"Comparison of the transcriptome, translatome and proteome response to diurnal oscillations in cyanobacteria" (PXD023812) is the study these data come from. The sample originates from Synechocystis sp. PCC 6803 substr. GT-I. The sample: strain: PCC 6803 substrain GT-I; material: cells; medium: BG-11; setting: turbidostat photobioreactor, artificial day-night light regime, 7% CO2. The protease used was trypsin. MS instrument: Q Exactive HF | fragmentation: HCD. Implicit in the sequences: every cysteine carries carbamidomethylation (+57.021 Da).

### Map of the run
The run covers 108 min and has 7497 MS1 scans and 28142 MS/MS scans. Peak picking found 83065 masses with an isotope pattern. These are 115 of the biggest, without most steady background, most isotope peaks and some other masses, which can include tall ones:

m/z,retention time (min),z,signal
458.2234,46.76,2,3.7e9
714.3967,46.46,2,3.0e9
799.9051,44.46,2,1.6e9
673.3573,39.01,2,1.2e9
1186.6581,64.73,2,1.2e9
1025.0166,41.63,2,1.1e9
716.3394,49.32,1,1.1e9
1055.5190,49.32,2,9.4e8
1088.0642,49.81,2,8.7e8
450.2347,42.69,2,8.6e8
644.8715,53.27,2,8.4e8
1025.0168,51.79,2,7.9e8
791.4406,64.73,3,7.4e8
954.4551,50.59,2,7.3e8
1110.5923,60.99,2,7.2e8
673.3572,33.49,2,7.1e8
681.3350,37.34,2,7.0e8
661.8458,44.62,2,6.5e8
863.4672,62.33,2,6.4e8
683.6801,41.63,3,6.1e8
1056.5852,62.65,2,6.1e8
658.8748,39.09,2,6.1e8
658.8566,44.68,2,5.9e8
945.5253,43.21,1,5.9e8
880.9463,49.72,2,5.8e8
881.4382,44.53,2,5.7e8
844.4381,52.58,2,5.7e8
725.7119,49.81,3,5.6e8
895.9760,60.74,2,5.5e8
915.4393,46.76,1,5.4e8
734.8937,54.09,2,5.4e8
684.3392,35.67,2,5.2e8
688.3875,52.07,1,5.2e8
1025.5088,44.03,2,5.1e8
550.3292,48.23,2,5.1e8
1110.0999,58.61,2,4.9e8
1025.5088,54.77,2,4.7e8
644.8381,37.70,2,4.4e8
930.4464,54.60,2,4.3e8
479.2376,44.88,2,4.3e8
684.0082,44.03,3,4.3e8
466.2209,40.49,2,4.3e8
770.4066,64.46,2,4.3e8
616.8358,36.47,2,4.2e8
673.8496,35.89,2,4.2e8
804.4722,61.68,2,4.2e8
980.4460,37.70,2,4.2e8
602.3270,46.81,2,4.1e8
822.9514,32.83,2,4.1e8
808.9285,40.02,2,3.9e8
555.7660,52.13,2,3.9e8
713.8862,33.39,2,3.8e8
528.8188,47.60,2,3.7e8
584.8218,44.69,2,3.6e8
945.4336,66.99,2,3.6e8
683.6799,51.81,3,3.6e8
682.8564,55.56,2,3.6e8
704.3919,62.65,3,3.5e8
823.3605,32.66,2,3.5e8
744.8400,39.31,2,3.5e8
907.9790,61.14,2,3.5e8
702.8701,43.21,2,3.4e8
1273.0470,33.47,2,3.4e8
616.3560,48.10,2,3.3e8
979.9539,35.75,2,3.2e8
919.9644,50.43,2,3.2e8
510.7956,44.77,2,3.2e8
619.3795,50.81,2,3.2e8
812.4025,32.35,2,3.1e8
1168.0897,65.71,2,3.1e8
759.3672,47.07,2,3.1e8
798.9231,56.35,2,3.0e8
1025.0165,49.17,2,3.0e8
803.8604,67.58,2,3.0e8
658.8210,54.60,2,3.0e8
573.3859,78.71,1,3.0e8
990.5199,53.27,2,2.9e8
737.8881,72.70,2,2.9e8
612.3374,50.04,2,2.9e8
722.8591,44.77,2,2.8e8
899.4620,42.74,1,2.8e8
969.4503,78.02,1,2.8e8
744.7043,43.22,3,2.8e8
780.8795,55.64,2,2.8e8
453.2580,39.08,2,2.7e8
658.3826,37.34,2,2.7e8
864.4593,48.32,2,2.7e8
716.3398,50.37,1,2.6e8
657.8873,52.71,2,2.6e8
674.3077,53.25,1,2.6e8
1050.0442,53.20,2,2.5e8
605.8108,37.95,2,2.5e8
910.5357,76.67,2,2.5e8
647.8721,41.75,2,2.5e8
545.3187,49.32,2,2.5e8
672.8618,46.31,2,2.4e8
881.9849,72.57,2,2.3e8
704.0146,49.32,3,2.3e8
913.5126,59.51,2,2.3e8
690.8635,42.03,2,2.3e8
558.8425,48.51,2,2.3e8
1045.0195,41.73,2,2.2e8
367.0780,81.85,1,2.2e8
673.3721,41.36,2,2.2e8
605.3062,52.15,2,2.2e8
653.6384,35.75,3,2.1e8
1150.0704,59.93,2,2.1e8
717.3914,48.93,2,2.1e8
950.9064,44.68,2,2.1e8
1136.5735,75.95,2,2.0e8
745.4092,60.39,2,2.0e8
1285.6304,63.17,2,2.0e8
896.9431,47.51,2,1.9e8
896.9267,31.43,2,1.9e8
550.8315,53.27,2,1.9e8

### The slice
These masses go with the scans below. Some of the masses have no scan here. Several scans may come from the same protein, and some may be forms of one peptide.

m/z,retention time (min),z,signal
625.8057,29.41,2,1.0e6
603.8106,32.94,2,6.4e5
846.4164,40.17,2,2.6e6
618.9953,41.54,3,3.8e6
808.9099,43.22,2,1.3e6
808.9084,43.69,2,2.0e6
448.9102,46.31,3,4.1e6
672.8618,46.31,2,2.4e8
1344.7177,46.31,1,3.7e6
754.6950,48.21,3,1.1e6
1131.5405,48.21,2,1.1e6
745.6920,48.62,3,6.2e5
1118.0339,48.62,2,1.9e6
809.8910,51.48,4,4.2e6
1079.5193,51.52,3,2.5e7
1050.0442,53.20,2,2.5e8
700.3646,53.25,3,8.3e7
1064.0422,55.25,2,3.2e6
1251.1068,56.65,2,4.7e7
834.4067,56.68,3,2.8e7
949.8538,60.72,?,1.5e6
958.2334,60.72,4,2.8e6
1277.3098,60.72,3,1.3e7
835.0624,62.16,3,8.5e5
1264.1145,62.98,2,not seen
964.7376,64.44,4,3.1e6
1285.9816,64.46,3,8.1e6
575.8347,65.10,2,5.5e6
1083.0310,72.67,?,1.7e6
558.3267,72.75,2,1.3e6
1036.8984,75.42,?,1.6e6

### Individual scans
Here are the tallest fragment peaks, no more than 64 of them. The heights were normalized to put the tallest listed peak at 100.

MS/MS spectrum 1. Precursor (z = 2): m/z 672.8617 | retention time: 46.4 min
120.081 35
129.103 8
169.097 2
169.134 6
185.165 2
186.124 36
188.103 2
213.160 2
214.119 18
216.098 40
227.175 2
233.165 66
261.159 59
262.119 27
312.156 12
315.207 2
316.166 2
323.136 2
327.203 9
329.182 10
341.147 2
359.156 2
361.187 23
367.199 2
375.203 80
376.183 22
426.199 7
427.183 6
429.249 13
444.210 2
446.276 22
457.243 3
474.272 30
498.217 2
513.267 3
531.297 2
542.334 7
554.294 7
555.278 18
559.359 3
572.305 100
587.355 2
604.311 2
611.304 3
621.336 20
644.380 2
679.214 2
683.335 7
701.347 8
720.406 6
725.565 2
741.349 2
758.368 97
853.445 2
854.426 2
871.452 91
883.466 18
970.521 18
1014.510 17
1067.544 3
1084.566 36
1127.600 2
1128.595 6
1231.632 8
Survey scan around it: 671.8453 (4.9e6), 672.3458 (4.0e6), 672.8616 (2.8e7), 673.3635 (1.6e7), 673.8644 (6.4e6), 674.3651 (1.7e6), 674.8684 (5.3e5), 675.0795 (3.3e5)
Candidate: IFNVLGEPVDNK
Match confidence: 0.99
Source protein: ATP synthase subunit beta (atpD, P26527)
Fragment assignments: {"376.183": "y3", "572.305": "y5", "701.347": "y6", "758.368": "y7", "871.452": "y8", "970.521": "y9", "1231.632": "y11", "261.159": "b2", "375.203": "b3", "474.272": "b4", "587.355": "b5", "644.380": "b6", "1084.566": "b10", "129.103": "y1-H2O", "359.156": "y3-NH3", "554.294": "y5-H2O", "555.278": "y5-NH3", "683.335": "y6-H2O", "854.426": "y8-NH3", "457.243": "b4-NH3", "853.445": "b8-NH3", "1067.544": "b10-NH3", "233.165": "a2", "446.276": "a4", "559.359": "a5", "185.165": "int VL-CO", "186.124": "int NV-CO", "213.160": "int VL", "214.119": "int NV", "262.119": "int FN", "312.156": "int PVD", "327.203": "int NVL", "361.187": "int FNV", "426.199": "int PVDN", "120.081": "immonium F"}

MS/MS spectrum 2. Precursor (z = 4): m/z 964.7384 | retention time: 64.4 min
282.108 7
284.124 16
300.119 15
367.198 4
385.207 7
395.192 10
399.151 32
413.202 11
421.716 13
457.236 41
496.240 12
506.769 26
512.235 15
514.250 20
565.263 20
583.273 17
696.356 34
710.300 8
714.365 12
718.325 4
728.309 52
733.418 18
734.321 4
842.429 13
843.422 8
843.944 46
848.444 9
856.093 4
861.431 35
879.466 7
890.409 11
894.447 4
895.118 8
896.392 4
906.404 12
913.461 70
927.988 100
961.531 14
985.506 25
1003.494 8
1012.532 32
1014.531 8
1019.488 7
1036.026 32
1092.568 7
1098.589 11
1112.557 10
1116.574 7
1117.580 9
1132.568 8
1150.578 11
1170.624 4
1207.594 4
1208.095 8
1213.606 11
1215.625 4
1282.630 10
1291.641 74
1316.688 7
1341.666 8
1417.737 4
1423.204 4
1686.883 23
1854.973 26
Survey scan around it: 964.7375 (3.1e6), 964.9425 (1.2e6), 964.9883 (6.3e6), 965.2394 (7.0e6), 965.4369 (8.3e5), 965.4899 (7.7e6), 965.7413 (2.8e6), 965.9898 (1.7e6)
Candidate: (+26)-EGSITSIQAVYVPADDLTDPAPATTFAHLDGTTVLSR
Match confidence: 0.90
Source protein: ATP synthase subunit beta (atpD, P26527)
Fragment assignments: {"733.418": "y7", "848.444": "y8", "961.531": "y9", "1098.589": "y10", "1316.688": "y12", "1417.737": "y13", "1686.883": "y16", "843.944": "y16^2", "879.466": "y17^2", "1854.973": "y18", "927.988": "y18^2", "985.506": "y19^2", "1036.026": "y20^2", "1092.568": "y21^2", "1207.594": "y23^2", "1291.641": "y25^2", "861.431": "y25^3", "894.447": "y26^3", "300.119": "b3", "413.202": "b4", "514.250": "b5", "714.365": "b7", "842.429": "b8", "913.461": "b9", "1012.532": "b10", "1282.630": "y25-H2O^2", "282.108": "b3-H2O", "395.192": "b4-H2O", "496.240": "b5-H2O", "583.273": "b6-H2O", "696.356": "b7-H2O", "385.207": "a4", "284.124": "int PAD", "399.151": "int PADD", "512.235": "int PADDL", "1208.095": "y23^2 M+1"}

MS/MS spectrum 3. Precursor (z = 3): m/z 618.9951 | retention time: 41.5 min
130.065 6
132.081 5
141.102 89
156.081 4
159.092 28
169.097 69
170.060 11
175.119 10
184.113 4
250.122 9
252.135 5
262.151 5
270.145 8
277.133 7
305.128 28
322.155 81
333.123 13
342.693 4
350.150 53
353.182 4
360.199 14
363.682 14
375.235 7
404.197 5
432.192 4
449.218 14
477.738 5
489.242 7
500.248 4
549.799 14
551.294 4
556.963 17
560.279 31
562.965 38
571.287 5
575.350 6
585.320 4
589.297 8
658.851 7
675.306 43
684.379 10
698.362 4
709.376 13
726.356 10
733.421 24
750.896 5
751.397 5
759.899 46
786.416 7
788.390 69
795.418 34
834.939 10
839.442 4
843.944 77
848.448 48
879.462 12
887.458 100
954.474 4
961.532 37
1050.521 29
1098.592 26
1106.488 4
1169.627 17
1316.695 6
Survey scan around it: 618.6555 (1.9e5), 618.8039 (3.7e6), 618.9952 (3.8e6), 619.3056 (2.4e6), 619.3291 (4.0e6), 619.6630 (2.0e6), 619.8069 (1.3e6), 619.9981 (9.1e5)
Compared with scan 2, the neutral mass is about 2000.96 Da lighter. Shared peaks include that scan's y7, y8, y9, y10, y12, y16^2 and y17^2.
Candidate: PAPATTFAHLDGTTVLSR
Match confidence: 0.99
Source protein: ATP synthase subunit beta (atpD, P26527)
Fragment assignments: {"175.119": "y1", "262.151": "y2", "375.235": "y3", "575.350": "y5", "733.421": "y7", "848.448": "y8", "961.532": "y9", "1098.592": "y10", "549.799": "y10^2", "1169.627": "y11", "585.320": "y11^2", "1316.695": "y12", "658.851": "y12^2", "709.376": "y13^2", "759.899": "y14^2", "795.418": "y15^2", "843.944": "y16^2", "562.965": "y16^3", "879.462": "y17^2", "169.097": "b2", "750.896": "y14-H2O^2", "786.416": "y15-H2O^2", "834.939": "y16-H2O^2", "141.102": "a2", "252.135": "int PAT-H2O", "270.145": "int PAT", "589.297": "int PATTFA", "751.397": "y14-H2O^2 M+1"}

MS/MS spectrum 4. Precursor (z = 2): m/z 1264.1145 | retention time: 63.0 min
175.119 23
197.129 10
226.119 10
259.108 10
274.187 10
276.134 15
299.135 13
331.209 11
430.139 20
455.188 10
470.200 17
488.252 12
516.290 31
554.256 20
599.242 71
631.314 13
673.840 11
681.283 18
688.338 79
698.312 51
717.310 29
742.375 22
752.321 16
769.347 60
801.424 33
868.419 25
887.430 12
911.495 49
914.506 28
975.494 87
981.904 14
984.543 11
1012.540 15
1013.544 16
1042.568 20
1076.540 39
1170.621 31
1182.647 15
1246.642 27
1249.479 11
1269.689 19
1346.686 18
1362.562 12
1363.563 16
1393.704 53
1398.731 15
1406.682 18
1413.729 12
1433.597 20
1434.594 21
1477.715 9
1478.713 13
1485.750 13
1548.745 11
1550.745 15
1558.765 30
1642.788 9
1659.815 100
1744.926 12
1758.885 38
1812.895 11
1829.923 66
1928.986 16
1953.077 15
Candidate: (+26)-NSAGNEVAVTCEVQQLLGDNQVR
Match confidence: 0.75
Source protein: ATP synthase subunit beta (atpD, P26527), if the peptide is right
Fragment assignments: {"175.119": "y1", "274.187": "y2", "516.290": "y4", "631.314": "y5", "688.338": "y6", "801.424": "y7", "914.506": "y8", "1042.568": "y9", "1170.621": "y10", "1269.689": "y11", "1398.731": "y12", "1558.765": "y13", "1659.815": "y14", "1758.885": "y15", "1829.923": "y16", "1928.986": "y17", "299.135": "b3", "470.200": "b5", "599.242": "b6", "698.312": "b7", "769.347": "b8", "868.419": "b9", "1642.788": "y14-NH3", "1812.895": "y16-NH3", "681.283": "b7-NH3", "752.321": "b8-NH3"}

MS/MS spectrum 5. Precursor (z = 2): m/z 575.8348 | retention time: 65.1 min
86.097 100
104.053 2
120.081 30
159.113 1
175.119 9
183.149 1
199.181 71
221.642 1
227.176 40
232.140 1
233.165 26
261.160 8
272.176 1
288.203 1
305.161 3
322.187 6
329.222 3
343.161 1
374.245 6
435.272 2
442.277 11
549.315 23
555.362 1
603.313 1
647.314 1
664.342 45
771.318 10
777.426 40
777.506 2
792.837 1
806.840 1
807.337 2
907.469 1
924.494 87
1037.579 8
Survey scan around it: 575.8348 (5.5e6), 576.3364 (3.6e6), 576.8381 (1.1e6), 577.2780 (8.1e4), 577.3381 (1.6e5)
Candidate: LLFIDNIFR
Match confidence: 0.99
Source protein: ATP synthase subunit beta (atpD, P26527)
Fragment assignments: {"175.119": "y1", "322.187": "y2", "435.272": "y3", "549.315": "y4", "664.342": "y5", "777.426": "y6", "924.494": "y7", "1037.579": "y8", "227.176": "b2", "374.245": "b3", "305.161": "y2-NH3", "647.314": "y5-NH3", "907.469": "y7-NH3", "199.181": "a2", "233.165": "int LF-CO", "261.160": "int LF", "343.161": "int IDN", "86.097": "immonium L/I", "120.081": "immonium F"}

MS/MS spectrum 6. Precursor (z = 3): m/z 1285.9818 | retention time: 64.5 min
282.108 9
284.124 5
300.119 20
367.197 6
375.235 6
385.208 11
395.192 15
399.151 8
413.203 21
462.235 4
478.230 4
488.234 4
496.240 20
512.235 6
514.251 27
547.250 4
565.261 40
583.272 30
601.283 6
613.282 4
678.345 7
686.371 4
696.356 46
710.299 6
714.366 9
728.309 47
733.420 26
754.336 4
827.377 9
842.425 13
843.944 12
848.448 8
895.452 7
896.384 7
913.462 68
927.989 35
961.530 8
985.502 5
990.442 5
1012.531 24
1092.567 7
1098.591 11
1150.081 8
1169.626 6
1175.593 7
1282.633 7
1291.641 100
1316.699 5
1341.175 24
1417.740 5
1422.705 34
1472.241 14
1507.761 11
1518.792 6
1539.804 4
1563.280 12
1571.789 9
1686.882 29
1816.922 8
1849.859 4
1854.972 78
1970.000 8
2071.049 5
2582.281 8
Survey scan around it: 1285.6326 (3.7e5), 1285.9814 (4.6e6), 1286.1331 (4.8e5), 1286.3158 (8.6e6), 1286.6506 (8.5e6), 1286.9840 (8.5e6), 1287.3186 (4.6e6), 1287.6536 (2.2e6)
The same neutral mass as scan 2, in a different charge state and at about the same time. The peaks in common include scan 2's y13, y16, y16^2, y18, y18^2, y19^2, y21^2 and y25^2.
Candidate: (+26)-EGSITSIQAVYVPADDLTDPAPATTFAHLDGTTVLSR
Match confidence: 0.90
Source protein: ATP synthase subunit beta (atpD, P26527)
Fragment assignments: {"375.235": "y3", "733.420": "y7", "848.448": "y8", "961.530": "y9", "1098.591": "y10", "1169.626": "y11", "1316.699": "y12", "1417.740": "y13", "1518.792": "y14", "1686.882": "y16", "843.944": "y16^2", "1854.972": "y18", "927.989": "y18^2", "1970.000": "y19", "985.502": "y19^2", "2071.049": "y20", "1092.567": "y21^2", "1150.081": "y22^2", "2582.281": "y25", "1291.641": "y25^2", "1341.175": "y26^2", "1422.705": "y27^2", "1472.241": "y28^2", "1507.761": "y29^2", "1571.789": "y30^2", "300.119": "b3", "413.203": "b4", "514.251": "b5", "601.283": "b6", "714.366": "b7", "842.425": "b8", "913.462": "b9", "1012.531": "b10", "1175.593": "b11", "1282.633": "y25-H2O^2", "1563.280": "y30-NH3^2", "282.108": "b3-H2O", "395.192": "b4-H2O", "496.240": "b5-H2O", "583.272": "b6-H2O", "696.356": "b7-H2O", "895.452": "b9-H2O", "385.208": "a4", "686.371": "a7", "284.124": "int PAD", "399.151": "int PADD", "462.235": "int QAVY", "512.235": "int PADDL", "613.282": "int PADDLT"}

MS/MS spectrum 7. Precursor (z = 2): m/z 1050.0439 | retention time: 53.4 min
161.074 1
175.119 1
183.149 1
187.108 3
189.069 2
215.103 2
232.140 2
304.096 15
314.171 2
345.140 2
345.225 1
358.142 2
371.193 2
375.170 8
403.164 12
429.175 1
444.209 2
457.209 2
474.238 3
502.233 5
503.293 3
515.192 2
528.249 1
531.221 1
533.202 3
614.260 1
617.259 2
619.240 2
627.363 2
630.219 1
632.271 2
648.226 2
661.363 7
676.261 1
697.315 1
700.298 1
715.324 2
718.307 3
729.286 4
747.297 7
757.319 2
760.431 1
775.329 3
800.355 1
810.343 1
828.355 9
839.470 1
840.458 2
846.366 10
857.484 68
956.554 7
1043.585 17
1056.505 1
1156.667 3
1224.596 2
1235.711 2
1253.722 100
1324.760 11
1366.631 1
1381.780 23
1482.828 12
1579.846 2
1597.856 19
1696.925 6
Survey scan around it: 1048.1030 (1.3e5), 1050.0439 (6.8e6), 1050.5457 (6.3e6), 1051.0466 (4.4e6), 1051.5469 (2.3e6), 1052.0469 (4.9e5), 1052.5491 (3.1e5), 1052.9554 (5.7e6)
Candidate: GMDVVDTGAPISVPVGTGTLGR
Match confidence: 0.99
Source protein: ATP synthase subunit beta (atpD, P26527)
Fragment assignments: {"175.119": "y1", "232.140": "y2", "345.225": "y3", "503.293": "y5", "661.363": "y7", "760.431": "y8", "857.484": "y9", "956.554": "y10", "1043.585": "y11", "1156.667": "y12", "1253.722": "y13", "627.363": "y13^2", "1324.760": "y14", "1381.780": "y15", "1482.828": "y16", "1597.856": "y17", "1696.925": "y18", "189.069": "b2", "304.096": "b3", "403.164": "b4", "502.233": "b5", "617.259": "b6", "718.307": "b7", "775.329": "b8", "846.366": "b9", "1056.505": "b11", "839.470": "y9-H2O", "840.458": "y9-NH3", "1235.711": "y13-H2O", "1579.846": "y17-H2O", "700.298": "b7-H2O", "757.319": "b8-H2O", "828.355": "b9-H2O", "1224.596": "b13-H2O", "161.074": "a2", "375.170": "a4", "474.238": "a5", "187.108": "int SV", "215.103": "int DV", "314.171": "int DVV", "345.140": "int DTGA"}

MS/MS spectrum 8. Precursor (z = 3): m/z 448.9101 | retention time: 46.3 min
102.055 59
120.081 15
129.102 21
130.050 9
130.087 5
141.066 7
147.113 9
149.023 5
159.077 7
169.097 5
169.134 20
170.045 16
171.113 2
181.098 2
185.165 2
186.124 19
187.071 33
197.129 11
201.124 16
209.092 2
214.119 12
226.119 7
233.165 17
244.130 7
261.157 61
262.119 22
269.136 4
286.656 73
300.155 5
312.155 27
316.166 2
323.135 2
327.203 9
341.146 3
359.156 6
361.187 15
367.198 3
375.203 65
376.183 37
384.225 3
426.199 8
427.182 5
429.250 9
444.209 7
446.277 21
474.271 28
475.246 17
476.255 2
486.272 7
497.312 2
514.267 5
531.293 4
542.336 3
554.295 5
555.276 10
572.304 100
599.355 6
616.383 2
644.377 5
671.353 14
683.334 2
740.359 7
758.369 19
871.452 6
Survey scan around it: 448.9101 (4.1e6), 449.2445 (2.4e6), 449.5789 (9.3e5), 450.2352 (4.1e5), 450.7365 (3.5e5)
Same neutral mass as scan 1, at another charge and at about the same time. Shared peaks include scan 1's b2, b3, b4, b6, y3, y5, y7 and y8.
Candidate: IFNVLGEPVDNK
Match confidence: 0.99
Source protein: ATP synthase subunit beta (atpD, P26527)
Fragment assignments: {"147.113": "y1", "376.183": "y3", "572.304": "y5", "286.656": "y5^2", "758.369": "y7", "871.452": "y8", "261.157": "b2", "375.203": "b3", "474.271": "b4", "644.377": "b6", "129.102": "y1-H2O", "130.087": "y1-NH3", "244.130": "y2-NH3", "359.156": "y3-NH3", "554.295": "y5-H2O", "555.276": "y5-NH3", "683.334": "y6-H2O", "740.359": "y7-H2O", "233.165": "a2", "446.277": "a4", "616.383": "a6", "159.077": "int GE-CO", "169.134": "int PV-CO", "171.113": "int LG", "186.124": "int NV-CO", "187.071": "int GE", "197.129": "int PV", "214.119": "int NV", "262.119": "int FN", "300.155": "int LGE", "312.155": "int PVD", "327.203": "int NVL", "361.187": "int FNV", "384.225": "int NVLG", "426.199": "int PVDN", "102.055": "immonium E", "120.081": "immonium F"}

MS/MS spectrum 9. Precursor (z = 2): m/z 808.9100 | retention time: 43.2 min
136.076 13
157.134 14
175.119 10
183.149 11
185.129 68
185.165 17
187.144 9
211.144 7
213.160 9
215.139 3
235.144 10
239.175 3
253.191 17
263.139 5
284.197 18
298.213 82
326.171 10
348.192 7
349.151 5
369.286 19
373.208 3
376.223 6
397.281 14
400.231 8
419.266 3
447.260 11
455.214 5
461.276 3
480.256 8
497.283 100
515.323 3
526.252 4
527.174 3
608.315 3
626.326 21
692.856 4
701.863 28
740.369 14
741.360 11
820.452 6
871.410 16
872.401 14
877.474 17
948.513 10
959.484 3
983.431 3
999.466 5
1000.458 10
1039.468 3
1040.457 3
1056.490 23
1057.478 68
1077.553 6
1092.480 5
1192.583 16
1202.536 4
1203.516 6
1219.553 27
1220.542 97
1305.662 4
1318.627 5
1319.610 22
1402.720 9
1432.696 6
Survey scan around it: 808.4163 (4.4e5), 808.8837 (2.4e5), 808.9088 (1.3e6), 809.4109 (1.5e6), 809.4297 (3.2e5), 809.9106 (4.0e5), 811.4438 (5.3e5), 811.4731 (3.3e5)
Candidate: IALVYGQMN(deam)EPPGAR
Match confidence: 0.60
Competing matches: IALVYGQ(deam)MNEPPGAR (0.35)
Source protein: ATP synthase subunit beta (atpD, P26527)
Fragment assignments, assuming the first: {"175.119": "y1", "400.231": "y4", "497.283": "y5", "626.326": "y6", "741.360": "y7", "872.401": "y8", "1000.458": "y9", "1057.478": "y10", "1220.542": "y11", "1319.610": "y12", "1432.696": "y13", "185.129": "b2", "298.213": "b3", "397.281": "b4", "480.256": "y5-NH3", "608.315": "y6-H2O", "983.431": "y9-NH3", "1039.468": "y10-H2O", "1040.457": "y10-NH3", "1202.536": "y11-H2O", "1203.516": "y11-NH3", "157.134": "a2", "369.286": "a4", "185.165": "int LV-CO", "213.160": "int LV", "235.144": "int VY-CO", "263.139": "int VY", "284.197": "int ALV", "349.151": "int YGQ", "376.223": "int LVY", "447.260": "int ALVY", "136.076": "immonium Y"}

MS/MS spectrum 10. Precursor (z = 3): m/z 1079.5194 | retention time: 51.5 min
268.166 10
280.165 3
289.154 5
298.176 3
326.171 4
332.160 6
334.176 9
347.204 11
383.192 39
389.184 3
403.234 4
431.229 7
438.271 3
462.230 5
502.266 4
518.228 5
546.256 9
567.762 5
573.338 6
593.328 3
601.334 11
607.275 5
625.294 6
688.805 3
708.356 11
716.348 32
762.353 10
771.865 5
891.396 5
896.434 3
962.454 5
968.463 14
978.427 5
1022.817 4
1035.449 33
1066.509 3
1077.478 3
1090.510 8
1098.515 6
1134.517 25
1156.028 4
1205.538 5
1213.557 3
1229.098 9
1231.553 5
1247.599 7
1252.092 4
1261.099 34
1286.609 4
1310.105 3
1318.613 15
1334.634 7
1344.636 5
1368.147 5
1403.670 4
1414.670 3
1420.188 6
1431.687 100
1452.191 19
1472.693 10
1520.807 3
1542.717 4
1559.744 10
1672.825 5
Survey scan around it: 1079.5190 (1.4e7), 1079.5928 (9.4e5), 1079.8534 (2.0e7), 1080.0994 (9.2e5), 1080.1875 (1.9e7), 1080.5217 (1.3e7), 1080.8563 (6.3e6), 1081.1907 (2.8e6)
Candidate: GIYPAVDPLDSTSTM(ox)LQPSIVGSEHYDTAR
Match confidence: 0.99
Source protein: ATP synthase subunit beta (atpD, P26527)
Fragment assignments: {"347.204": "y3", "462.230": "y4", "625.294": "y5", "762.353": "y6", "891.396": "y7", "978.427": "y8", "1035.449": "y9", "518.228": "y9^2", "1134.517": "y10", "567.762": "y10^2", "1247.599": "y11", "1334.634": "y12", "1431.687": "y13", "1559.744": "y14", "1672.825": "y15", "1098.515": "y20^2", "1156.028": "y21^2", "1261.099": "y23^2", "1318.613": "y24^2", "1368.147": "y25^2", "1403.670": "y26^2", "1452.191": "y27^2", "968.463": "y27^3", "1022.817": "y28^3", "334.176": "b3", "431.229": "b4", "502.266": "b5", "601.334": "b6", "1414.670": "y13-NH3", "1542.717": "y14-NH3", "771.865": "y14-NH3^2", "1066.509": "y20-CH4SO^2", "1229.098": "y23-CH4SO^2", "1252.092": "y23-H2O^2", "1286.609": "y24-CH4SO^2", "1310.105": "y24-NH3^2", "1420.188": "y27-CH4SO^2", "403.234": "a4", "573.338": "a6", "268.166": "int PAV", "280.165": "int PSI-H2O", "298.176": "int PSI", "326.171": "int DPL", "332.160": "int YPA", "383.192": "int PAVD", "389.184": "int M(ox)LQ", "593.328": "int PAVDPL"}

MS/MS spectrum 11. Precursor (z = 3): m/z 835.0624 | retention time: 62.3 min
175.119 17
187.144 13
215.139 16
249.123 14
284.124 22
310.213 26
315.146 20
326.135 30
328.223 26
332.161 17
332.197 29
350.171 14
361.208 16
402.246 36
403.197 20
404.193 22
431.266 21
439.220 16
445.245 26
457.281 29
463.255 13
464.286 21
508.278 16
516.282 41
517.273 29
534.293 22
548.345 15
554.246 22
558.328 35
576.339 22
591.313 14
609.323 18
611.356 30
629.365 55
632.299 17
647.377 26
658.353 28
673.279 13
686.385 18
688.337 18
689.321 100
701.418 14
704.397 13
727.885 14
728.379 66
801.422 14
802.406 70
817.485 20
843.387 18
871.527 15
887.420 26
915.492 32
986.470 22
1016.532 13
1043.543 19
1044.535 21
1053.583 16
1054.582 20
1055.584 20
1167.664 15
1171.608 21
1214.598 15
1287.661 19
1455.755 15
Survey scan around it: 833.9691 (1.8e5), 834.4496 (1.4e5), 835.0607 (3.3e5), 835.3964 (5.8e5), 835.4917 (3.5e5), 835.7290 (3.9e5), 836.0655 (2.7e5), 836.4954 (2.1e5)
Candidate: NSAGN(deam)EVAVTCEVQQLLGDN(deam)QVR
Match confidence: 0.50
Competing matches: N(deam)SAGNEVAVTCEVQQLLGDN(deam)QVR (0.40)
Source protein: ATP synthase subunit beta (atpD, P26527)
Fragment assignments, assuming the first: {"175.119": "y1", "402.246": "y3", "517.273": "y4", "632.299": "y5", "689.321": "y6", "802.406": "y7", "915.492": "y8", "1043.543": "y9", "1171.608": "y10", "673.279": "b7", "843.387": "b9"}

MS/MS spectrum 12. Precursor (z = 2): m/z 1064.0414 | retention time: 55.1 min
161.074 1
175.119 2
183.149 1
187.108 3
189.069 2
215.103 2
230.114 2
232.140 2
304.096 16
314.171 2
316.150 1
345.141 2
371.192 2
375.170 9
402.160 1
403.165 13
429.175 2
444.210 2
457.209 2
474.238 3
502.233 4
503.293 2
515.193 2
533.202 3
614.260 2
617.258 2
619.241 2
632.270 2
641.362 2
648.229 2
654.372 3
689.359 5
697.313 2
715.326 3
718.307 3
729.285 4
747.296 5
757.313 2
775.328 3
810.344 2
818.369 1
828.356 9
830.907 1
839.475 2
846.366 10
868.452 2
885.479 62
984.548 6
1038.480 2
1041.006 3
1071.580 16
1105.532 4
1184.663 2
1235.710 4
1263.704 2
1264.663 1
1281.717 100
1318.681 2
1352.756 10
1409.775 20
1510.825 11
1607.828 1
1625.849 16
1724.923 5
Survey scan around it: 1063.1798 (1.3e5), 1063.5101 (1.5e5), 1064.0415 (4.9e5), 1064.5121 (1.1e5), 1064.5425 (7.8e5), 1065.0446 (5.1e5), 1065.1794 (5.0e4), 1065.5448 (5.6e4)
Compared with scan 7, the neutral mass is about 28.00 Da heavier. The peaks in common include that scan's b5, b6, b7, b8, b9, y1, y2 and y5. Moved by the same mass: that scan's y7 to 689.359, y9 to 885.479, y10 to 984.548, y11 to 1071.580, y12 to 1184.663.
Candidate: GMDVVDTGAPISVPVGT(fo)GTLGR
Match confidence: 0.85
Source protein: ATP synthase subunit beta (atpD, P26527)
Fragment assignments: {"175.119": "y1", "232.140": "y2", "503.293": "y5", "689.359": "y7", "885.479": "y9", "984.548": "y10", "1071.580": "y11", "1184.663": "y12", "1281.717": "y13", "641.362": "y13^2", "1352.756": "y14", "1409.775": "y15", "1510.825": "y16", "1625.849": "y17", "1724.923": "y18", "189.069": "b2", "304.096": "b3", "403.165": "b4", "502.233": "b5", "617.258": "b6", "718.307": "b7", "775.328": "b8", "846.366": "b9", "868.452": "y9-NH3", "1263.704": "y13-H2O", "1607.828": "y17-H2O", "757.313": "b8-H2O", "828.356": "b9-H2O", "161.074": "a2", "375.170": "a4", "474.238": "a5", "818.369": "a9", "187.108": "int SV", "215.103": "int DV", "230.114": "int TGA", "314.171": "int DVV", "316.150": "int VDT", "345.141": "int DTGA"}

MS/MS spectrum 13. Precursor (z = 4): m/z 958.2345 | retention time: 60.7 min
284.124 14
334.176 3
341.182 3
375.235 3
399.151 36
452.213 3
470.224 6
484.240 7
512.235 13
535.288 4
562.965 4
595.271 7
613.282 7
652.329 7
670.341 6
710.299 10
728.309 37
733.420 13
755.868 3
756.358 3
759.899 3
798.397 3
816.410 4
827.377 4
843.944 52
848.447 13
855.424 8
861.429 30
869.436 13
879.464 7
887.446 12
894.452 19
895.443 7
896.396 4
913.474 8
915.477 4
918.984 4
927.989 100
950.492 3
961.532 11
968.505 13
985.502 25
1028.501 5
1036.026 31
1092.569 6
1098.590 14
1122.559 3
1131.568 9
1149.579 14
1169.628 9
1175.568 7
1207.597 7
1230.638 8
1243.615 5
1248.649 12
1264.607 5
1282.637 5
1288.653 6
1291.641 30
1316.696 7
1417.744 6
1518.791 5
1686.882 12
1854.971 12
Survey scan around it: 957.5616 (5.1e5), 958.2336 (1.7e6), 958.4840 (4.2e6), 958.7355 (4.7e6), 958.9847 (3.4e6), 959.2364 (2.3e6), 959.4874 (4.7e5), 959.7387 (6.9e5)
Against scan 6, this peptide measures about 26.01 Da lighter. The peaks in common include scan 6's y14, y16, y16^2, y18, y18^2, y19^2, y21^2 and y25^2. Moved by the same mass: that scan's b8 to 816.410, b9 to 887.446, b11 to 1149.579.
Candidate: EGSITSIQAVYVPADDLTDPAPATTFAHLDGTTVLSR
Match confidence: 0.99
Source protein: ATP synthase subunit beta (atpD, P26527)
Fragment assignments: {"375.235": "y3", "733.420": "y7", "848.447": "y8", "961.532": "y9", "1098.590": "y10", "1169.628": "y11", "1316.696": "y12", "1417.744": "y13", "1518.791": "y14", "759.899": "y14^2", "1686.882": "y16", "843.944": "y16^2", "562.965": "y16^3", "879.464": "y17^2", "1854.971": "y18", "927.989": "y18^2", "985.502": "y19^2", "1036.026": "y20^2", "1092.569": "y21^2", "1207.597": "y23^2", "1291.641": "y25^2", "861.429": "y25^3", "894.452": "y26^3", "816.410": "b8", "887.446": "b9", "1149.579": "b11", "1248.649": "b12", "918.984": "y18-H2O^2", "1282.637": "y25-H2O^2", "470.224": "b5-H2O", "670.341": "b7-H2O", "798.397": "b8-H2O", "869.436": "b9-H2O", "968.505": "b10-H2O", "1131.568": "b11-H2O", "1230.638": "b12-H2O", "284.124": "int PAD", "334.176": "int AVY", "341.182": "int APAT", "399.151": "int PADD", "512.235": "int PADDL", "613.282": "int PADDLT"}
Likely co-fragmented peptide: SVTLDILFDPNQGEAGLK/2 at m/z 959.00, with y9 913.474, y10 1028.501, y11 1175.568, y12 1288.653

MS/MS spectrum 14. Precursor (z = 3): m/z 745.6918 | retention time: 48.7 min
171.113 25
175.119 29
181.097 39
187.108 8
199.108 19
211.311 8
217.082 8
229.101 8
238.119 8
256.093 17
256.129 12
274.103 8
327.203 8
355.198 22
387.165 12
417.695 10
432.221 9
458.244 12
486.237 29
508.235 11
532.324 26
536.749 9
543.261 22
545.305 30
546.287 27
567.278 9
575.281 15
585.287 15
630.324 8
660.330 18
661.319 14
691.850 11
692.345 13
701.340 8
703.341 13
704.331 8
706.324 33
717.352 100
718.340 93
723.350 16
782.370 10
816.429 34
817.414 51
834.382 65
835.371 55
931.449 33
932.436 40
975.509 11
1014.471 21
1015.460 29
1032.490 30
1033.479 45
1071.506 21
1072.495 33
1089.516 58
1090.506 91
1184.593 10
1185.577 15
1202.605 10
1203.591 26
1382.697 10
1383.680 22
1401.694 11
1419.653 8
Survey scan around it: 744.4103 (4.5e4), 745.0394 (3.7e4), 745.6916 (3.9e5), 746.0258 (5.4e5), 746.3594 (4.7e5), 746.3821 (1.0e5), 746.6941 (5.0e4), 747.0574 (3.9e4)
Candidate: unidentified

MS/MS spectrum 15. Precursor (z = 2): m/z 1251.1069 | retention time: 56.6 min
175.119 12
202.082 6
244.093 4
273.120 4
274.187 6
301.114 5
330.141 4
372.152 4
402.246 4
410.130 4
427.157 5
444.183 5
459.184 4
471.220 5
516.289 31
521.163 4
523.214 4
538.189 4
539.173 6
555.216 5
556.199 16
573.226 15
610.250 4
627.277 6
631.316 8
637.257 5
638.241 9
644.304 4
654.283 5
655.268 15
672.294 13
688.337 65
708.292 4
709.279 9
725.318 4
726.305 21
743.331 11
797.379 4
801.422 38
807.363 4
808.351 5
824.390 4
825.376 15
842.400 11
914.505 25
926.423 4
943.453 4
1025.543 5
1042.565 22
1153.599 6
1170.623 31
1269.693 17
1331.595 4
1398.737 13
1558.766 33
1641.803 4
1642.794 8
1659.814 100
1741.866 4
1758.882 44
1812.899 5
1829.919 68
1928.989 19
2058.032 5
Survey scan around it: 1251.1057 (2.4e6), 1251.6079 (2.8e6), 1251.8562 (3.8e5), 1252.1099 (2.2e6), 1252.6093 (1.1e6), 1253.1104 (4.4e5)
Candidate: NSAGNEVAVTCEVQQLLGDNQVR
Match confidence: 0.99
Source protein: ATP synthase subunit beta (atpD, P26527)
Fragment assignments: {"175.119": "y1", "274.187": "y2", "402.246": "y3", "516.289": "y4", "631.316": "y5", "688.337": "y6", "801.422": "y7", "914.505": "y8", "1042.565": "y9", "1170.623": "y10", "1269.693": "y11", "1398.737": "y12", "1558.766": "y13", "1659.814": "y14", "1758.882": "y15", "1829.919": "y16", "1928.989": "y17", "2058.032": "y18", "202.082": "b2", "273.120": "b3", "330.141": "b4", "444.183": "b5", "573.226": "b6", "672.294": "b7", "743.331": "b8", "842.400": "b9", "943.453": "b10", "1331.595": "b13", "1025.543": "y9-NH3", "1153.599": "y10-NH3", "1641.803": "y14-H2O", "1642.794": "y14-NH3", "1741.866": "y15-NH3", "1812.899": "y16-NH3", "427.157": "b5-NH3", "555.216": "b6-H2O", "556.199": "b6-NH3", "654.283": "b7-H2O", "655.268": "b7-NH3", "725.318": "b8-H2O", "726.305": "b8-NH3", "824.390": "b9-H2O", "825.376": "b9-NH3", "926.423": "b10-NH3", "644.304": "a7", "244.093": "int NE", "301.114": "int GNE", "372.152": "int AGNE"}

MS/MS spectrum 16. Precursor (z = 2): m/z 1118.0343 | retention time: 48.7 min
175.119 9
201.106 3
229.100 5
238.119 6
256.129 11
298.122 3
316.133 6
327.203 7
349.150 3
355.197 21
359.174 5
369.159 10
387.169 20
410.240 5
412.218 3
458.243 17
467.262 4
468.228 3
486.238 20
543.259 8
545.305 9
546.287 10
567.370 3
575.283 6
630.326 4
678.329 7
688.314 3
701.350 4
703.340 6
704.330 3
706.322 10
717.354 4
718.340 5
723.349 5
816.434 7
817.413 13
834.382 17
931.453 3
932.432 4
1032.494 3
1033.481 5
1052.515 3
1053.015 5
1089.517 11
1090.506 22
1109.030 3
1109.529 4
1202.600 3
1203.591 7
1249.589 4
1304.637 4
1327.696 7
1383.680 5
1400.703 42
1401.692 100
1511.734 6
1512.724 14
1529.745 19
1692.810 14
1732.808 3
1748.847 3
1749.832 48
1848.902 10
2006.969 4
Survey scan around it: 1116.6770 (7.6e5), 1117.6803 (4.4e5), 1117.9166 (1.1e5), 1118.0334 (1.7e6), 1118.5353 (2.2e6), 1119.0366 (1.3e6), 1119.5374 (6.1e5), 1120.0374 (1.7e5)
Candidate: MPSAVGYQPTLGTDVGDLQ(deam)ER
Match confidence: 0.85
Source protein: ATP synthase subunit beta (atpD, P26527)
Fragment assignments: {"175.119": "y1", "546.287": "y4", "718.340": "y6", "817.413": "y7", "932.432": "y8", "1033.481": "y9", "1090.506": "y10", "1203.591": "y11", "1304.637": "y12", "1401.692": "y13", "701.350": "y13^2", "1529.745": "y14", "1692.810": "y15", "1749.832": "y16", "1848.902": "y17", "2006.969": "y19", "1052.515": "y20^2", "229.100": "b2", "316.133": "b3", "387.169": "b4", "486.238": "b5", "543.259": "b6", "706.322": "b7", "834.382": "b8", "1032.494": "b10", "1202.600": "b12", "1383.680": "y13-H2O", "1511.734": "y14-H2O", "1512.724": "y14-NH3", "1732.808": "y16-NH3", "298.122": "b3-H2O", "369.159": "b4-H2O", "468.228": "b5-H2O", "688.314": "b7-H2O", "201.106": "a2", "359.174": "a4", "458.243": "a5", "678.329": "a7", "1109.030": "precursor-H2O^2", "1109.529": "precursor-NH3^2", "238.119": "int PSA-H2O", "256.129": "int PSA", "349.150": "int GYQ", "355.197": "int PSAV", "412.218": "int PSAVG", "575.283": "int PSAVGY", "1053.015": "y20^2 M+1"}

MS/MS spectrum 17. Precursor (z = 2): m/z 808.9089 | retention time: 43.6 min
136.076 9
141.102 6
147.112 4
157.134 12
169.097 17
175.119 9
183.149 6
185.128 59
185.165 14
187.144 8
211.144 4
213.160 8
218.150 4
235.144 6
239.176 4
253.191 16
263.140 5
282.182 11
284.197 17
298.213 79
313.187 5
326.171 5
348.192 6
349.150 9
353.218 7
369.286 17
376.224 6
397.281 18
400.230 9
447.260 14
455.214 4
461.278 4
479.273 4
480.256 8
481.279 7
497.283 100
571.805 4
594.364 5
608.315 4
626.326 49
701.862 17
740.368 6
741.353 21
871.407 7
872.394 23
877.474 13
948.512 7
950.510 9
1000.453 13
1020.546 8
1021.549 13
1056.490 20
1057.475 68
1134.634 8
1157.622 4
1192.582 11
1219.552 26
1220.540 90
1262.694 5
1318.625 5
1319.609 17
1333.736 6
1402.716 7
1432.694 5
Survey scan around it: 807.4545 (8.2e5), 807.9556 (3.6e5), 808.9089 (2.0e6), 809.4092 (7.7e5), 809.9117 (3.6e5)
Candidate: IALVYGQMN(deam)EPPGAR
Match confidence: 0.98
Source protein: ATP synthase subunit beta (atpD, P26527)
Fragment assignments: {"175.119": "y1", "400.230": "y4", "497.283": "y5", "626.326": "y6", "741.353": "y7", "872.394": "y8", "1000.453": "y9", "1057.475": "y10", "1220.540": "y11", "1319.609": "y12", "1432.694": "y13", "185.128": "b2", "298.213": "b3", "397.281": "b4", "480.256": "y5-NH3", "608.315": "y6-H2O", "157.134": "a2", "369.286": "a4", "185.165": "int LV-CO", "213.160": "int LV", "235.144": "int VY-CO", "263.140": "int VY", "284.197": "int ALV", "349.150": "int YGQ", "376.224": "int LVY", "447.260": "int ALVY", "136.076": "immonium Y"}

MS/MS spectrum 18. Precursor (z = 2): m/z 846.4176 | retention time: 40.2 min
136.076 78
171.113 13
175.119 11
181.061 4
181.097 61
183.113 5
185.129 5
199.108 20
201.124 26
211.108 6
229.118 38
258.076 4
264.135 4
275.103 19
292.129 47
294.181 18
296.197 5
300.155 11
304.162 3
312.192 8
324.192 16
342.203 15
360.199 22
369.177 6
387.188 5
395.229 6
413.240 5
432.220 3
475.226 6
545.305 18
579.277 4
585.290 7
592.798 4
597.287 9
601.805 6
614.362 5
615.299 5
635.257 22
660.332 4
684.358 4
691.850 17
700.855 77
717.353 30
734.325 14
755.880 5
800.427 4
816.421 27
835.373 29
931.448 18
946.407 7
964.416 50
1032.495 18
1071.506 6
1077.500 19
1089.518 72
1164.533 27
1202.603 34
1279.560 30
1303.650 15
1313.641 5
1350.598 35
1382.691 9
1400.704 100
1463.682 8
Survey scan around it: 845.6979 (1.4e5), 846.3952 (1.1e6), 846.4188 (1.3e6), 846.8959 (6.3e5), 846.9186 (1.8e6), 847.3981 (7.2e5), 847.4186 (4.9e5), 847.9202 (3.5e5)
Candidate: YQPTLGTDVGDLQER
Match confidence: 0.99
Source protein: ATP synthase subunit beta (atpD, P26527)
Fragment assignments: {"175.119": "y1", "304.162": "y2", "432.220": "y3", "545.305": "y4", "717.353": "y6", "816.421": "y7", "931.448": "y8", "1089.518": "y10", "1202.603": "y11", "601.805": "y11^2", "1303.650": "y12", "1400.704": "y13", "700.855": "y13^2", "292.129": "b2", "660.332": "b6", "1032.495": "b10", "1071.506": "y10-H2O", "592.798": "y11-H2O^2", "1382.691": "y13-H2O", "691.850": "y13-H2O^2", "755.880": "y14-H2O^2", "275.103": "b2-NH3", "264.135": "a2", "171.113": "int LG", "181.097": "int PT-H2O", "199.108": "int PT", "201.124": "int DL-CO", "229.118": "int DL", "294.181": "int PTL-H2O", "312.192": "int PTL", "387.188": "int LGTD", "585.290": "int PTLGTD", "136.076": "immonium Y"}

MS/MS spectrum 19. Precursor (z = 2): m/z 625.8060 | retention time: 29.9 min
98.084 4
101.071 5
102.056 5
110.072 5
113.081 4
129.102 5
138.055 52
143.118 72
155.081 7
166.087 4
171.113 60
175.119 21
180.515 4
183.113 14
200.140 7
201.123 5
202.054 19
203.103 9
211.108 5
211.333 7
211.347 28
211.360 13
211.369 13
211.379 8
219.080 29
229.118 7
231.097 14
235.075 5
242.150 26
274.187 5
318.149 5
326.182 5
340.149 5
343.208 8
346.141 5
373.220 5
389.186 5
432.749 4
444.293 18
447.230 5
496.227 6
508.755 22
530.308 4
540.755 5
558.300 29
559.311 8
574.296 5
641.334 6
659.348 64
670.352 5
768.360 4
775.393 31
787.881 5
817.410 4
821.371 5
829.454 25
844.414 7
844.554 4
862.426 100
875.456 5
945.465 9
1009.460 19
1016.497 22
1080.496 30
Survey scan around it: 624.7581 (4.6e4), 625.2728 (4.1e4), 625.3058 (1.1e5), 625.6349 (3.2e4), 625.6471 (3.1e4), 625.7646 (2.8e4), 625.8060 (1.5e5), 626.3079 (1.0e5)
Candidate: AVAM(ox)SST(fo)DGLVR
Match confidence: 0.55
Competing matches: AVAM(ox)SS(fo)TDGLVR (0.35)
Source protein: ATP synthase subunit beta (atpD, P26527)
Fragment assignments, assuming the first: {"175.119": "y1", "274.187": "y2", "444.293": "y4", "775.393": "y7", "862.426": "y8", "1009.460": "y9", "1080.496": "y10", "540.755": "y10^2", "171.113": "b2", "242.150": "b3", "389.186": "b4", "670.352": "y6-H2O", "844.414": "y8-H2O", "945.465": "y9-CH4SO", "496.227": "y9-H2O^2", "1016.497": "y10-CH4SO", "508.755": "y10-CH4SO^2", "143.118": "a2", "219.080": "int AM(ox)", "235.075": "int M(ox)S", "318.149": "int VAM(ox)"}

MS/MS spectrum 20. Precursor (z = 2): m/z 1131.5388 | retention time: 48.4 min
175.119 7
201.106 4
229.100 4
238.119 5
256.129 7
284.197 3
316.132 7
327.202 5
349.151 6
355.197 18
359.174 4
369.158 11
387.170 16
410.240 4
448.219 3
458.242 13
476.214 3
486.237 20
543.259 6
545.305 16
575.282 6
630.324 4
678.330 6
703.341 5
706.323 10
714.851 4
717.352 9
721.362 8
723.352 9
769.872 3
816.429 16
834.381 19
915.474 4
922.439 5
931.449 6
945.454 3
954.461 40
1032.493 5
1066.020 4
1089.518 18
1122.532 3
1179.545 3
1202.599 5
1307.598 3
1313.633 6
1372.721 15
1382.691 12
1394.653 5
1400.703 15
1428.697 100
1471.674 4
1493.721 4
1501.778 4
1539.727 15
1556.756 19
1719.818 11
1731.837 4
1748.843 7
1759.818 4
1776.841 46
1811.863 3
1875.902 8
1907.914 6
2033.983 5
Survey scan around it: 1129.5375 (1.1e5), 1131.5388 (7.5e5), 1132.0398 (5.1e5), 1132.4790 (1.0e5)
Compared with scan 16, this peptide measures about 27.01 Da heavier. The peaks in common include that scan's b2, b3, b4, b5, b6, b7, b8 and y1. Moved by the same mass, divided by the ion's charge: scan 16's y13 to 1428.697, y13^2 to 714.851, y14 to 1556.756, y15 to 1719.818, y16 to 1776.841.
Candidate: MPSAVGYQPT(fo)LGTDVGDLQER
Match confidence: 0.90
Source protein: ATP synthase subunit beta (atpD, P26527)
Fragment assignments: {"175.119": "y1", "545.305": "y4", "717.352": "y6", "1032.493": "y9", "1089.518": "y10", "1202.599": "y11", "1428.697": "y13", "714.851": "y13^2", "1556.756": "y14", "1719.818": "y15", "1776.841": "y16", "1875.902": "y17", "2033.983": "y19", "1066.020": "y20^2", "229.100": "b2", "316.132": "b3", "387.170": "b4", "486.237": "b5", "543.259": "b6", "706.323": "b7", "834.381": "b8", "1539.727": "y14-NH3", "769.872": "y14-H2O^2", "1759.818": "y16-NH3", "369.158": "b4-H2O", "201.106": "a2", "359.174": "a4", "458.242": "a5", "678.330": "a7", "1122.532": "precursor-H2O^2", "238.119": "int PSA-H2O", "256.129": "int PSA", "349.151": "int GYQ", "355.197": "int PSAV", "448.219": "int VGYQ", "575.282": "int PSAVGY"}

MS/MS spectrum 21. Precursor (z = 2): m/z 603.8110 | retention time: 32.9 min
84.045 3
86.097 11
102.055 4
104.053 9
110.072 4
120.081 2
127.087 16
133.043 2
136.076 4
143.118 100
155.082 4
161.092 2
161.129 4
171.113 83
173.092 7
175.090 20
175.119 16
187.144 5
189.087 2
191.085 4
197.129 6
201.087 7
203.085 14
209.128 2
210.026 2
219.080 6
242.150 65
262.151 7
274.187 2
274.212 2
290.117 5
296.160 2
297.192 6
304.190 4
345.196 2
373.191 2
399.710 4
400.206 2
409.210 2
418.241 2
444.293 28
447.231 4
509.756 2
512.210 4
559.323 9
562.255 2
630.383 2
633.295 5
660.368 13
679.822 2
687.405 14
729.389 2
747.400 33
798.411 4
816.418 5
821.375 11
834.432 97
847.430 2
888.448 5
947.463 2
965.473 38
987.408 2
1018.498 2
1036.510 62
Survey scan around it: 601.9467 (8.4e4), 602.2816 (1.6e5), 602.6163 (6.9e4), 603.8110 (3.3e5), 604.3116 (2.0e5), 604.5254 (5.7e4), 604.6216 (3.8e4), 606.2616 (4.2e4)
Candidate: AVAMSSTDGLVR
Match confidence: 0.99
Source protein: ATP synthase subunit beta (atpD, P26527)
Fragment assignments: {"175.119": "y1", "274.187": "y2", "444.293": "y4", "559.323": "y5", "660.368": "y6", "747.400": "y7", "834.432": "y8", "965.473": "y9", "1036.510": "y10", "171.113": "b2", "242.150": "b3", "373.191": "b4", "729.389": "y7-H2O", "816.418": "y8-H2O", "409.210": "y8-NH3^2", "947.463": "y9-H2O", "1018.498": "y10-H2O", "509.756": "y10-H2O^2", "143.118": "a2", "345.196": "a4", "161.092": "int ST-CO", "175.090": "int AM-CO", "189.087": "int ST", "191.085": "int MS-CO", "203.085": "int AM", "219.080": "int MS", "290.117": "int AMS", "86.097": "immonium L/I", "104.053": "immonium M"}

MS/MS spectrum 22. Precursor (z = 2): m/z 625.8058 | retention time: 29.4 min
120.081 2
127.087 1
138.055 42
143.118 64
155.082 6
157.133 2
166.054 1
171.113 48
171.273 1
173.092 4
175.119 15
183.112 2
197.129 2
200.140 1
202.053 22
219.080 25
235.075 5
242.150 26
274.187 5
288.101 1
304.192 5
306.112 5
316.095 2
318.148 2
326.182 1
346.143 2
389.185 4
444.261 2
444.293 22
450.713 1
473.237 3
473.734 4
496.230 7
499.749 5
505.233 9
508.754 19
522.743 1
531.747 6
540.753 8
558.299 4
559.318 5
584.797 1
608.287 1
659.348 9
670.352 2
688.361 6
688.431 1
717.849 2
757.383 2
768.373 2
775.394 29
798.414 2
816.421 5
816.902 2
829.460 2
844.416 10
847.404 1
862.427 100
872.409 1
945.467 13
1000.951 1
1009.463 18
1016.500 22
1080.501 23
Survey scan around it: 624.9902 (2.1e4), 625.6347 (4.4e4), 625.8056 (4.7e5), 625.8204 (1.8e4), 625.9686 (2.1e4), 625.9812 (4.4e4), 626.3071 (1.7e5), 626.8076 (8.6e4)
Compared with scan 21, this peptide measures about 43.99 Da heavier. The peaks in common include that scan's b2, b3, y1, y2, y4 and y5. Moved by the same mass: scan 21's y9 to 1009.463, y10 to 1080.501.
Candidate: AVAM(ox)SST(fo)DGLVR
Match confidence: 0.90
Source protein: ATP synthase subunit beta (atpD, P26527)
Fragment assignments: {"175.119": "y1", "274.187": "y2", "444.293": "y4", "559.318": "y5", "688.361": "y6", "775.394": "y7", "862.427": "y8", "1009.463": "y9", "505.233": "y9^2", "1080.501": "y10", "540.753": "y10^2", "171.113": "b2", "242.150": "b3", "389.185": "b4", "670.352": "y6-H2O", "757.383": "y7-H2O", "844.416": "y8-H2O", "945.467": "y9-CH4SO", "473.237": "y9-CH4SO^2", "496.230": "y9-H2O^2", "1016.500": "y10-CH4SO", "508.754": "y10-CH4SO^2", "531.747": "y10-H2O^2", "143.118": "a2", "219.080": "int AM(ox)", "235.075": "int M(ox)S", "288.101": "int AM(ox)S-H2O", "306.112": "int AM(ox)S", "318.148": "int VAM(ox)", "473.734": "y9-CH4SO^2 M+1"}

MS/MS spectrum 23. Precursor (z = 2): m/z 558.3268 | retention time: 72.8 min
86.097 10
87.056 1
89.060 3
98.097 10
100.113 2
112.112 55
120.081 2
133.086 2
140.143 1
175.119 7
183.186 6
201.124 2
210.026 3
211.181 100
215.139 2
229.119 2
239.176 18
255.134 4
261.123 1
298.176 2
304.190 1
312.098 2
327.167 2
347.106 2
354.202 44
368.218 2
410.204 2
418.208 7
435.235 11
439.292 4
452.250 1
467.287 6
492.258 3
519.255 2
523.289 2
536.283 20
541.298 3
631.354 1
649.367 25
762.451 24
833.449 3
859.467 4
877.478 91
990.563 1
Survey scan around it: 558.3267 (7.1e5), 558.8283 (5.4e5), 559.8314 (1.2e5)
Candidate: (+26)-VIDLLTPYR
Match confidence: 0.90
Source protein: ATP synthase subunit beta (atpD, P26527)
Fragment assignments: {"175.119": "y1", "435.235": "y3", "536.283": "y4", "649.367": "y5", "762.451": "y6", "877.478": "y7", "990.563": "y8", "239.176": "b2", "354.202": "b3", "467.287": "b4", "418.208": "y3-NH3", "519.255": "y4-NH3", "631.354": "y5-H2O", "859.467": "y7-H2O", "98.097": "a1", "211.181": "a2", "439.292": "a4", "201.124": "int ID-CO", "215.139": "int LT", "229.119": "int ID", "261.123": "int PY", "86.097": "immonium L/I"}

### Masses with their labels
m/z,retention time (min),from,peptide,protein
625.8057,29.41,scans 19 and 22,AVAM(ox)SST(fo)DGLVR,atpD
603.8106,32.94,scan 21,AVAMSSTDGLVR,atpD
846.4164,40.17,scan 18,YQPTLGTDVGDLQER,atpD
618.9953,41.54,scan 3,PAPATTFAHLDGTTVLSR,atpD
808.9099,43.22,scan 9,IALVYGQMN(deam)EPPGAR (site uncertain),atpD
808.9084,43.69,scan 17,IALVYGQMN(deam)EPPGAR,atpD
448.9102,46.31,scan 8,IFNVLGEPVDNK,atpD
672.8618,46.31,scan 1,IFNVLGEPVDNK,atpD
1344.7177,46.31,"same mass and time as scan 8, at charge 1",IFNVLGEPVDNK,atpD
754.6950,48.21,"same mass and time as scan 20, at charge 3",MPSAVGYQPT(fo)LGTDVGDLQER,atpD
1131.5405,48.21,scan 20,MPSAVGYQPT(fo)LGTDVGDLQER,atpD
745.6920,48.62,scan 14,not assigned,-
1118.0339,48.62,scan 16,MPSAVGYQPTLGTDVGDLQ(deam)ER,atpD
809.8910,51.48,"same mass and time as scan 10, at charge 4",GIYPAVDPLDSTSTM(ox)LQPSIVGSEHYDTAR,atpD
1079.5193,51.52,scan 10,GIYPAVDPLDSTSTM(ox)LQPSIVGSEHYDTAR,atpD
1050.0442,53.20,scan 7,GMDVVDTGAPISVPVGTGTLGR,atpD
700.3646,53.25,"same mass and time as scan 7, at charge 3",GMDVVDTGAPISVPVGTGTLGR,atpD
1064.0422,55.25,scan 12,GMDVVDTGAPISVPVGT(fo)GTLGR,atpD
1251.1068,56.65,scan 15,NSAGNEVAVTCEVQQLLGDNQVR,atpD
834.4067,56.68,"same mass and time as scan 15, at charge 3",NSAGNEVAVTCEVQQLLGDNQVR,atpD
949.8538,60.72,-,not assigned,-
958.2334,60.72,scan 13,EGSITSIQAVYVPADDLTDPAPATTFAHLDGTTVLSR,atpD
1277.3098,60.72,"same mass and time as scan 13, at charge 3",EGSITSIQAVYVPADDLTDPAPATTFAHLDGTTVLSR,atpD
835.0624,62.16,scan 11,NSAGN(deam)EVAVTCEVQQLLGDN(deam)QVR (site uncertain),atpD
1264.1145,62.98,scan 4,(+26)-NSAGNEVAVTCEVQQLLGDNQVR (uncertain),"atpD, if the peptide is right"
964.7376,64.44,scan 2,(+26)-EGSITSIQAVYVPADDLTDPAPATTFAHLDGTTVLSR,atpD
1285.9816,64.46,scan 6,(+26)-EGSITSIQAVYVPADDLTDPAPATTFAHLDGTTVLSR,atpD
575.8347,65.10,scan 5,LLFIDNIFR,atpD
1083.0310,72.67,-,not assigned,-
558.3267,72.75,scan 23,(+26)-VIDLLTPYR,atpD
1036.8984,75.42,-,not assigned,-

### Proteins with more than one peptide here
- Scans 1, 2, 3, 5, 6, 7, 8, 9, 10, 11, 12, 13, 15, 16, 17, 18, 19, 20, 21, 22 and 23: 12 peptides of ATP synthase subunit beta (atpD, P26527). These scans cover residues 43-111, 145-153, 222-236, 259-267, 282-302, 308-344 and 350-379 of its 483 residues. Scan 4 may belong here too.